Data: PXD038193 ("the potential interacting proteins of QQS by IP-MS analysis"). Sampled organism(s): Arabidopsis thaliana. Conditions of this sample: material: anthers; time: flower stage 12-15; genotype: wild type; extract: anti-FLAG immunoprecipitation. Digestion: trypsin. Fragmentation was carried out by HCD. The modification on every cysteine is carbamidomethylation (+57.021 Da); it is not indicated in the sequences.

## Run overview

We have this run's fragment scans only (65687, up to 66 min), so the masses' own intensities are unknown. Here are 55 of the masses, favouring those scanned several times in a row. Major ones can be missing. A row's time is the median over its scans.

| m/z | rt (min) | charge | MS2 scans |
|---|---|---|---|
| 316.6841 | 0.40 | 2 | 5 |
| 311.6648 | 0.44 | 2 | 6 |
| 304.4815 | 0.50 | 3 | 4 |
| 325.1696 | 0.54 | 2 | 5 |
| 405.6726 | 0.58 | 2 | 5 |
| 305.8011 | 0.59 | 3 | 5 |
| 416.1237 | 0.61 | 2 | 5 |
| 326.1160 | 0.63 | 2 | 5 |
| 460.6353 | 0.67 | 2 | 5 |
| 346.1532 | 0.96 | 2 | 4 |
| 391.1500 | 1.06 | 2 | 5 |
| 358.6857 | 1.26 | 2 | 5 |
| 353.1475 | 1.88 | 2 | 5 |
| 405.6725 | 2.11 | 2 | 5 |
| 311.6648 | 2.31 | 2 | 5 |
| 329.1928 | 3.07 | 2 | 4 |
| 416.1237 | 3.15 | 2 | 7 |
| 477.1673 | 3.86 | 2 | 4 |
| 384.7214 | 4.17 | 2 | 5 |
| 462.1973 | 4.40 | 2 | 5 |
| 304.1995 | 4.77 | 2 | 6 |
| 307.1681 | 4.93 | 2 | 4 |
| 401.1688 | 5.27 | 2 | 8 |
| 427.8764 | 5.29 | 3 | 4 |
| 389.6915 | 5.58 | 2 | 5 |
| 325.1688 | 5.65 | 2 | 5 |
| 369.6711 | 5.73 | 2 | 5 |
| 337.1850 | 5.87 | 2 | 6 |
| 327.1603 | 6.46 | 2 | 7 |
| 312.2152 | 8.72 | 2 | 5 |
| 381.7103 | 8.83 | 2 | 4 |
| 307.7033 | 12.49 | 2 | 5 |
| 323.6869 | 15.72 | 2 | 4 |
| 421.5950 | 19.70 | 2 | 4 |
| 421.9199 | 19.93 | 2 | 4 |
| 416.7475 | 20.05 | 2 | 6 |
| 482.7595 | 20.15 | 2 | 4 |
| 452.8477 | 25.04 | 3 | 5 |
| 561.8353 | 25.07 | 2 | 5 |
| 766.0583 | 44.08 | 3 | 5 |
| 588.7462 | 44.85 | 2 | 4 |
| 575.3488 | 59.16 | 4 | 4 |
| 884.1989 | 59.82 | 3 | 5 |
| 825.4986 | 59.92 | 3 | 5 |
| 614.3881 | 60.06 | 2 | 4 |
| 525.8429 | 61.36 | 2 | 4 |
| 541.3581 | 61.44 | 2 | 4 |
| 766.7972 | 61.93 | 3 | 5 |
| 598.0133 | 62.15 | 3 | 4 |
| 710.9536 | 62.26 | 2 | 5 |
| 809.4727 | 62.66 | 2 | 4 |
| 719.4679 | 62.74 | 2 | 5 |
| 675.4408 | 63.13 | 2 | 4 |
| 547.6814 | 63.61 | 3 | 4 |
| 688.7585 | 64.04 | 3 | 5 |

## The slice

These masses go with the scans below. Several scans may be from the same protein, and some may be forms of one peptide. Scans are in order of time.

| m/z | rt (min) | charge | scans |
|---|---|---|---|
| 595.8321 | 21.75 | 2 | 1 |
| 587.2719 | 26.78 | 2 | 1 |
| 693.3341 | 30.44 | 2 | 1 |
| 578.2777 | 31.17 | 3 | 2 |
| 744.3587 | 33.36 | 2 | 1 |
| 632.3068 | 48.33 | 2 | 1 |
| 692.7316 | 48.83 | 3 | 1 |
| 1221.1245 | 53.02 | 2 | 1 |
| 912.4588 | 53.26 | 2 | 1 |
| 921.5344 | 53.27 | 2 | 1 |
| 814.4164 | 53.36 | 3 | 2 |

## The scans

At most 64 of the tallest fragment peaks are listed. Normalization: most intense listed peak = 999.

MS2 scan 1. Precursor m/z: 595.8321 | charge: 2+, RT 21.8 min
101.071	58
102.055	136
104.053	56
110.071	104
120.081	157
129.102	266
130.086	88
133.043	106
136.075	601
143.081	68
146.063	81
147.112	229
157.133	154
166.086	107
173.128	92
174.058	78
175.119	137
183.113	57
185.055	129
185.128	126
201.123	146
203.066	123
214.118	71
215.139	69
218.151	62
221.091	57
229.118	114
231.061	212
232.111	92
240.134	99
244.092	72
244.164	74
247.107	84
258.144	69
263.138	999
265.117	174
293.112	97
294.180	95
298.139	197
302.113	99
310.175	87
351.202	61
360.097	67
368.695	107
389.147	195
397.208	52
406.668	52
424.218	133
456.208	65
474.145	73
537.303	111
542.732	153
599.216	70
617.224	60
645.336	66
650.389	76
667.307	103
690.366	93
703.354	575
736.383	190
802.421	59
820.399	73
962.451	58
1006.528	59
Fragment ions: 147.112 -> y1, 310.175 -> y2, 424.218 -> y3, 537.303 -> y4, 650.389 -> y5, 1006.528 -> y8, 185.128 -> b2, 129.102 -> y1-H2O, 130.086 -> y1-NH3, 157.133 -> a2, 101.071 -> Imm-Q, 136.075 -> Imm-Y
Top candidate: LANNQIINYK
Confidence in the match: 95%
From: Clathrin heavy chain 1 (CHC1, Q0WNJ6) (or a close relative)

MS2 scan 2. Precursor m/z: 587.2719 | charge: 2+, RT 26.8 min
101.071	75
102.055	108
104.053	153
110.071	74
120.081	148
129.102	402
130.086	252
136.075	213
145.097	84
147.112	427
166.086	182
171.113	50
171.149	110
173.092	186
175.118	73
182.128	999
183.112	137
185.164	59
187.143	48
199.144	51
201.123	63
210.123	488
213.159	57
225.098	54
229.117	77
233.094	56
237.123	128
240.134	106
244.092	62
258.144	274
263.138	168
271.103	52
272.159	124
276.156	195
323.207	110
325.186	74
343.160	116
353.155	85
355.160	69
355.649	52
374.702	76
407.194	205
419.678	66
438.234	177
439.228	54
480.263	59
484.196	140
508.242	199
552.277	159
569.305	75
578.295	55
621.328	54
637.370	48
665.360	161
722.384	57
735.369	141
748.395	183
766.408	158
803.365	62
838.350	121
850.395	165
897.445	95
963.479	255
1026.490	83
Fragment ions: 166.086 -> y1, 237.123 -> y2, 225.098 -> b2, 353.155 -> b3, 484.196 -> b4, 355.649 -> b6 2+, 838.350 -> b7, 419.678 -> b7 2+, 101.071 -> Imm-Q, 102.055 -> Imm-E, 104.053 -> Imm-M, 110.071 -> Imm-H, 120.081 -> Imm-F
Top candidate: SHQMPEQVAF
Confidence in the match: 90%
From: Clathrin heavy chain 1 (CHC1, Q0WNJ6)

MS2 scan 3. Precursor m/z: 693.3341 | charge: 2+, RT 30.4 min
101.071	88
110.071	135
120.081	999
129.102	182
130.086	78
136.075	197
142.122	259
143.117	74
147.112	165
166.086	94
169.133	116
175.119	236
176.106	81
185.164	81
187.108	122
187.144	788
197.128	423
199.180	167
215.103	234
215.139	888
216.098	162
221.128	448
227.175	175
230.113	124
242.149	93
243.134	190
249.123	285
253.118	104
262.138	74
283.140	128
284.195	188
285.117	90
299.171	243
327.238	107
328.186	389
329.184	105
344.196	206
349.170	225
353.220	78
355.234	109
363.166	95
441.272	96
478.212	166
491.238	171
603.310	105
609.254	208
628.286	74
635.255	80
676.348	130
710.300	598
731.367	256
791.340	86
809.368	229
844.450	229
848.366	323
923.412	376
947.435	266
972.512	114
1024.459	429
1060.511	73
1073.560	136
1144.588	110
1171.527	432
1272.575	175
Fragment ions: 147.112 -> y1, 262.138 -> y2, 349.170 -> y3, 478.212 -> y4, 609.254 -> y5, 710.300 -> y6, 809.368 -> y7, 923.412 -> y8, 1024.459 -> y9, 1171.527 -> y10, 1272.575 -> y11, 215.139 -> b2, 129.102 -> y1-H2O, 130.086 -> y1-NH3, 197.128 -> b2-H2O, 344.196 -> b3-H2O, 187.144 -> a2, 216.098 -> int(TN), 221.128 -> int(TF-CO), 249.123 -> int(TF), 363.166 -> int(FTN), 120.081 -> Imm-F
Top candidate: ITFTNVTMESDK
Confidence in the match: 99%
From: Clathrin heavy chain 1 (CHC1, Q0WNJ6) (or a close relative)

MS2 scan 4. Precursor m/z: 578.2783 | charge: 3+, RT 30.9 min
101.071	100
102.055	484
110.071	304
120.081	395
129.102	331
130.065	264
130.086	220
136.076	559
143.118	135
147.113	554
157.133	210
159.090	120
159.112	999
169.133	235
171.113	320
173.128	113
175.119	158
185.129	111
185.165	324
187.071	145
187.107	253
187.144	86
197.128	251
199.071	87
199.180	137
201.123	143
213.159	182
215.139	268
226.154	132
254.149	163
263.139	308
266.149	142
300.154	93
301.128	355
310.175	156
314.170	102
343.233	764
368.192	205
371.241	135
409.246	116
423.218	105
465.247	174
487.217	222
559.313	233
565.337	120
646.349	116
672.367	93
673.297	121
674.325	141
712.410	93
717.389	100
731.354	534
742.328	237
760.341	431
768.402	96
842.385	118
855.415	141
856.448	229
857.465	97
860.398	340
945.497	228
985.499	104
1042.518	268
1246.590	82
Fragment ions: 147.113 -> y1, 343.233 -> y3, 559.313 -> y5, 731.354 -> y7, 860.398 -> y8, 1246.590 -> y11, 187.107 -> b2, 760.341 -> b6, 129.102 -> y1-H2O, 130.086 -> y1-NH3, 842.385 -> y8-H2O, 742.328 -> b6-H2O, 855.415 -> b7-H2O, 159.112 -> a2, 169.133 -> int(PV-CO), 173.128 -> int(SI-CO), 187.071 -> int(EG), 197.128 -> int(PV), 201.123 -> int(SI), 263.139 -> int(VY), 300.154 -> int(IEG), 301.128 -> int(YH), 102.055 -> Imm-E, 110.071 -> Imm-H, 136.076 -> Imm-Y, 159.090 -> Imm-W
Top candidate: SVYHWSIEGDSEPVK
Confidence in the match: 99%
From: Clathrin heavy chain 1 (CHC1, Q0WNJ6) (or a close relative)

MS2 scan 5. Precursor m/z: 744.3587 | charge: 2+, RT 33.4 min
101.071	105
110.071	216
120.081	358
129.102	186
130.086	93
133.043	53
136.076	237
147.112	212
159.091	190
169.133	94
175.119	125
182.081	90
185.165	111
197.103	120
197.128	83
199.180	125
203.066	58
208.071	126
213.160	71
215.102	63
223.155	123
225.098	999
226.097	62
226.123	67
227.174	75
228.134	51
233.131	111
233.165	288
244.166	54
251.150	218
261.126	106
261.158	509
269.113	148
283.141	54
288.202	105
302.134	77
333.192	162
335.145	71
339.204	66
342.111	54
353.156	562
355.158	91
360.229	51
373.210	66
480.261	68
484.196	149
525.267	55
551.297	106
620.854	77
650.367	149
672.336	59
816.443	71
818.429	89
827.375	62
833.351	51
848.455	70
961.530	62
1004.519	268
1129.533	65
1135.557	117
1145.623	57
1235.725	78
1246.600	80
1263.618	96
Relative to scan 2, the neutral mass is about 314.17 Da heavier. Shared peaks include scan 2's b2, b3 and b4. Shifted by that mass: scan 2's y1 to 480.261 (y3 here), y2 to 551.297 (y4 here).
Fragment ions: 147.112 -> y1, 333.192 -> y2, 480.261 -> y3, 551.297 -> y4, 650.367 -> y5, 1004.519 -> y8, 1135.557 -> y9, 1263.618 -> y10, 225.098 -> b2, 353.156 -> b3, 484.196 -> b4, 129.102 -> y1-H2O, 130.086 -> y1-NH3, 1246.600 -> y10-NH3, 335.145 -> b3-H2O, 197.103 -> a2, 228.134 -> int(QV), 355.158 -> int(PEQ), 525.267 -> int(PEQVA), 672.336 -> int(PEQVAF), 101.071 -> Imm-Q, 110.071 -> Imm-H, 120.081 -> Imm-F, 159.091 -> Imm-W
Top candidate: SHQMPEQVAFWK
Confidence in the match: 99%
From: Clathrin heavy chain 1 (CHC1, Q0WNJ6)

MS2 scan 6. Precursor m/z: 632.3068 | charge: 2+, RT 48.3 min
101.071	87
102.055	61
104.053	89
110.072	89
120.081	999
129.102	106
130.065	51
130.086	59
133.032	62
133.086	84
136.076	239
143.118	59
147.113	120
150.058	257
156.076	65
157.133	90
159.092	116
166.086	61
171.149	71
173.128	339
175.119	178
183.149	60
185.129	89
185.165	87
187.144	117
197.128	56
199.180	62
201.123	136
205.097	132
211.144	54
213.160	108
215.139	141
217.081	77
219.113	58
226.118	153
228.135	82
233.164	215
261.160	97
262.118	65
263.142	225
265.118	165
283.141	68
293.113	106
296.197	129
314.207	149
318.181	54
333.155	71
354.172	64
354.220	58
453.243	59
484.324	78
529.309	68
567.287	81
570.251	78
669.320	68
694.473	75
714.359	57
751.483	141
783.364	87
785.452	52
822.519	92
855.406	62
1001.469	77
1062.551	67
Fragment ions: 150.058 -> y1, 263.142 -> y2, 217.081 -> b2, 570.251 -> b6, 669.320 -> b7, 783.364 -> b8, 1001.469 -> b10, 228.135 -> int(GAV), 283.141 -> int(PQG), 333.155 -> int(NFA), 453.243 -> int(PQGAV), 567.287 -> int(PQGAVN), 101.071 -> Imm-Q, 104.053 -> Imm-M, 120.081 -> Imm-F
Top candidate: TDPQGAVNFALM
Confidence in the match: 90%
From: Clathrin heavy chain 1 (CHC1, Q0WNJ6) (or a close relative)

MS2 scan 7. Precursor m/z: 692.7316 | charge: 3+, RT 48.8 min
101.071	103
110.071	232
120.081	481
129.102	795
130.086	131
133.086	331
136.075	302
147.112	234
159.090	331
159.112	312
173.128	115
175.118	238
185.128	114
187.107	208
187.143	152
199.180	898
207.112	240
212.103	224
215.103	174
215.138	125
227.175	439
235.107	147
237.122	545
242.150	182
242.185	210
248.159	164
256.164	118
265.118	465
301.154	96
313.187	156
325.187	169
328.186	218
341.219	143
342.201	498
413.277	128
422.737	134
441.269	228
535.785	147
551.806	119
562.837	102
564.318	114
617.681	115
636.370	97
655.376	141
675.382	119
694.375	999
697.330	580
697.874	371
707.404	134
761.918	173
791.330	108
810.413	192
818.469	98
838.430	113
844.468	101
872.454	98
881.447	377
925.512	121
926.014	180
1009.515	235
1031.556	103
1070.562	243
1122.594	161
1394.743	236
Fragment ions: 147.112 -> y1, 248.159 -> y2, 636.370 -> y5, 707.404 -> y6, 844.468 -> y7, 422.737 -> y7 2+, 1070.562 -> y9, 535.785 -> y9 2+, 1394.743 -> y12, 697.874 -> y12 2+, 761.918 -> y13 2+, 818.469 -> y14 2+, 925.512 -> y16 2+, 227.175 -> b2, 342.201 -> b3, 441.269 -> b4, 129.102 -> y1-H2O, 130.086 -> y1-NH3, 199.180 -> a2, 413.277 -> a4, 325.187 -> int(PNL), 328.186 -> int(LDV), 101.071 -> Imm-Q, 110.071 -> Imm-H, 120.081 -> Imm-F, 926.014 -> y16 2+ M+1
Top candidate: LLDVLKPNLPEHAFLQTK
Confidence in the match: 99%
From: Clathrin heavy chain 1 (CHC1, Q0WNJ6) (or a close relative)

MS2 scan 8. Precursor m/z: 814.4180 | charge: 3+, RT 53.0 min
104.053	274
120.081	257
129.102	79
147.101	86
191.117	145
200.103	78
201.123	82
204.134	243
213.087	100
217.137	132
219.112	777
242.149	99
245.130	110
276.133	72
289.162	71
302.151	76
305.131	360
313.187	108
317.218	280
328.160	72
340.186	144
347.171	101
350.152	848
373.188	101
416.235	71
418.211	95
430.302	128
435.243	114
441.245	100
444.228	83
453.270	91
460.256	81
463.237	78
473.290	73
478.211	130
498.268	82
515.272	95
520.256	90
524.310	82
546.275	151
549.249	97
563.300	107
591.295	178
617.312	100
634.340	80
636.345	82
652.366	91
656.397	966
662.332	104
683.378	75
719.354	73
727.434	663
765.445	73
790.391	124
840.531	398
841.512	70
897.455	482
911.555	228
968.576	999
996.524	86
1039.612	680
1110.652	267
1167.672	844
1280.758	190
Fragment ions: 289.162 -> y2, 636.345 -> y5, 897.455 -> y8, 996.524 -> y9, 201.123 -> b2, 120.081 -> Imm-F
Top candidate: ISPDPIFLTSEASSVGGFYAINR
Confidence in the match: 90%
From: Clathrin heavy chain 1 (CHC1, Q0WNJ6) (or a close relative)

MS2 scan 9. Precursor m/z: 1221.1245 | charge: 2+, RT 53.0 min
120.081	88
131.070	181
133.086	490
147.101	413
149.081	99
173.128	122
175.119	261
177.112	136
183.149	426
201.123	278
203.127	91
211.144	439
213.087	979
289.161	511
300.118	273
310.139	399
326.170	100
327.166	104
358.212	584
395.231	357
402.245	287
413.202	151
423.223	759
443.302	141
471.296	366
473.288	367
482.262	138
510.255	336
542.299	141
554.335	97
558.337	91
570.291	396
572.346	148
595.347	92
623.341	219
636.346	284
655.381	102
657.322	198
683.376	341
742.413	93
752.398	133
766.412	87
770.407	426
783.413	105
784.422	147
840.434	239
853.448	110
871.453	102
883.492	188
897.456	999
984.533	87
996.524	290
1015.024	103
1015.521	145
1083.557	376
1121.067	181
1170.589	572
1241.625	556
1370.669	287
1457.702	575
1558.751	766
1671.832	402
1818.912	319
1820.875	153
The same neutral mass as scan 8, in a different charge state and at about the same time. The peaks in common include scan 8's b2, y2, y5, y8 and y9.
Fragment ions: 175.119 -> y1, 289.161 -> y2, 402.245 -> y3, 636.346 -> y5, 783.413 -> y6, 840.434 -> y7, 897.456 -> y8, 996.524 -> y9, 1083.557 -> y10, 1170.589 -> y11, 1241.625 -> y12, 1370.669 -> y13, 1457.702 -> y14, 1558.751 -> y15, 1671.832 -> y16, 1818.912 -> y17, 1015.024 -> y19 2+, 1121.067 -> y21 2+, 201.123 -> b2, 413.202 -> b4, 510.255 -> b5, 623.341 -> b6, 770.407 -> b7, 883.492 -> b8, 984.533 -> b9, 752.398 -> b7-H2O, 173.128 -> a2, 482.262 -> a5, 595.347 -> a6, 742.413 -> a7, 183.149 -> int(PI-CO), 211.144 -> int(PI), 213.087 -> int(PD), 300.118 -> int(SPD), 310.139 -> int(PDP), 326.170 -> int(DPI), 358.212 -> int(PIF), 423.223 -> int(PDPI), 471.296 -> int(PIFL), 570.291 -> int(PDPIF), 572.346 -> int(PIFLT), 683.376 -> int(PDPIFL), 120.081 -> Imm-F, 1015.521 -> y19 2+ M+1
Top candidate: ISPDPIFLTSEASSVGGFYAINR
Confidence in the match: 99%
From: Clathrin heavy chain 1 (CHC1, Q0WNJ6) (or a close relative)

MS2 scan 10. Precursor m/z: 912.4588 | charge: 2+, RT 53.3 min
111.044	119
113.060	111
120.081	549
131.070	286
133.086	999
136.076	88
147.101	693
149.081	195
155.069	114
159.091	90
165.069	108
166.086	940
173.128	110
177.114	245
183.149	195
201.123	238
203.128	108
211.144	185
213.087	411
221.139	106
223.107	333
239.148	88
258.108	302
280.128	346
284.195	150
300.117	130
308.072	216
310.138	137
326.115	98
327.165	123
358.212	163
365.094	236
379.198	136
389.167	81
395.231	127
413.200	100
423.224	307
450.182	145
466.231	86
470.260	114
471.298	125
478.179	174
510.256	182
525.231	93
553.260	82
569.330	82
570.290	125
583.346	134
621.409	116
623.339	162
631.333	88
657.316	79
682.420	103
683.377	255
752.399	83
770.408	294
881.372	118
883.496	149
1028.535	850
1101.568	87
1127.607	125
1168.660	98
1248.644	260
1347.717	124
Against scan 8, this peptide measures about 617.33 Da lighter. The peaks in common include that scan's b2. Moved by the same mass: that scan's y8 to 280.128 (y3 here), y9 to 379.198 (y4 here).
Fragment ions: 166.086 -> y1, 223.107 -> y2, 280.128 -> y3, 379.198 -> y4, 466.231 -> y5, 553.260 -> y6, 201.123 -> b2, 413.200 -> b4, 510.256 -> b5, 623.339 -> b6, 770.408 -> b7, 883.496 -> b8, 752.399 -> b7-H2O, 173.128 -> a2, 300.117 -> int(SPD), 310.138 -> int(PDP), 358.212 -> int(PIF), 389.167 -> int(TSEA), 423.224 -> int(PDPI), 471.298 -> int(PIFL), 570.290 -> int(PDPIF), 683.377 -> int(PDPIFL), 120.081 -> Imm-F
Top candidate: ISPDPIFLTSEASSVGGF
Confidence in the match: 99%
From: Clathrin heavy chain 1 (CHC1, Q0WNJ6) (or a close relative)

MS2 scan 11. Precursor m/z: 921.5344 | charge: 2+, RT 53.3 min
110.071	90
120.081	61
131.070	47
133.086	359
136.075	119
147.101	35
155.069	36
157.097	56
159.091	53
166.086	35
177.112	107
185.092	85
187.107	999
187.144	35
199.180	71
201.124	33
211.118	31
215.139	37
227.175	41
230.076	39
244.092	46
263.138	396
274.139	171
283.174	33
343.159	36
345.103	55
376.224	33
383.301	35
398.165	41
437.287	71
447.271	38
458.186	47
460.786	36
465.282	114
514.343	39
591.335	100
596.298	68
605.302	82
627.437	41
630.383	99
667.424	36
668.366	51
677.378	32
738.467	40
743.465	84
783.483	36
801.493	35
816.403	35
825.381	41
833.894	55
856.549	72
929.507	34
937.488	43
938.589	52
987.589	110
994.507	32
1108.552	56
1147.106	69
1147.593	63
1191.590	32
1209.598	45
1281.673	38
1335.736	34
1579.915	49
Fragment ions: 166.086 -> y1, 263.138 -> y2, 376.224 -> y3, 667.424 -> b6, 738.467 -> b7, 591.335 -> b11 2+, 677.378 -> b13 2+, 1579.915 -> b15, 460.786 -> b9-H2O 2+, 1335.736 -> b13-H2O, 668.366 -> b13-H2O 2+, 120.081 -> Imm-F
Top candidate: RGQVLLATVNEATIIPF
Confidence in the match: 90%
From: Clathrin heavy chain 1 (CHC1, Q0WNJ6) (or a close relative)

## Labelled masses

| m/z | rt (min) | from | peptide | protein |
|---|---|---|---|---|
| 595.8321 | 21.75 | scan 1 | LANNQIINYK | CHC1 (or a close relative) |
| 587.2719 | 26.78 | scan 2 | SHQMPEQVAF | CHC1 |
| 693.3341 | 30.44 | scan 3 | ITFTNVTMESDK | CHC1 (or a close relative) |
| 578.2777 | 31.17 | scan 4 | SVYHWSIEGDSEPVK | CHC1 (or a close relative) |
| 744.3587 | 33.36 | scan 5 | SHQMPEQVAFWK | CHC1 |
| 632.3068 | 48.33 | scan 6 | TDPQGAVNFALM | CHC1 (or a close relative) |
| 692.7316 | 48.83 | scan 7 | LLDVLKPNLPEHAFLQTK | CHC1 (or a close relative) |
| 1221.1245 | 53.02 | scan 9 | ISPDPIFLTSEASSVGGFYAINR | CHC1 (or a close relative) |
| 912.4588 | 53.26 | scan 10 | ISPDPIFLTSEASSVGGF | CHC1 (or a close relative) |
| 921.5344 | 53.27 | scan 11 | RGQVLLATVNEATIIPF | CHC1 (or a close relative) |
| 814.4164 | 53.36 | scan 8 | ISPDPIFLTSEASSVGGFYAINR | CHC1 (or a close relative) |

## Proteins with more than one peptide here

- Scans 1, 2, 3, 4, 5, 6, 7, 8, 9, 10 and 11: 10 peptides of Clathrin heavy chain 1 (CHC1, Q0WNJ6). These scans cover residues 26-37, 107-118, 132-146, 154-163, 311-350, 537-548 and 580-597 of its 1705 residues. 8 of the peptides could also come from a close relative.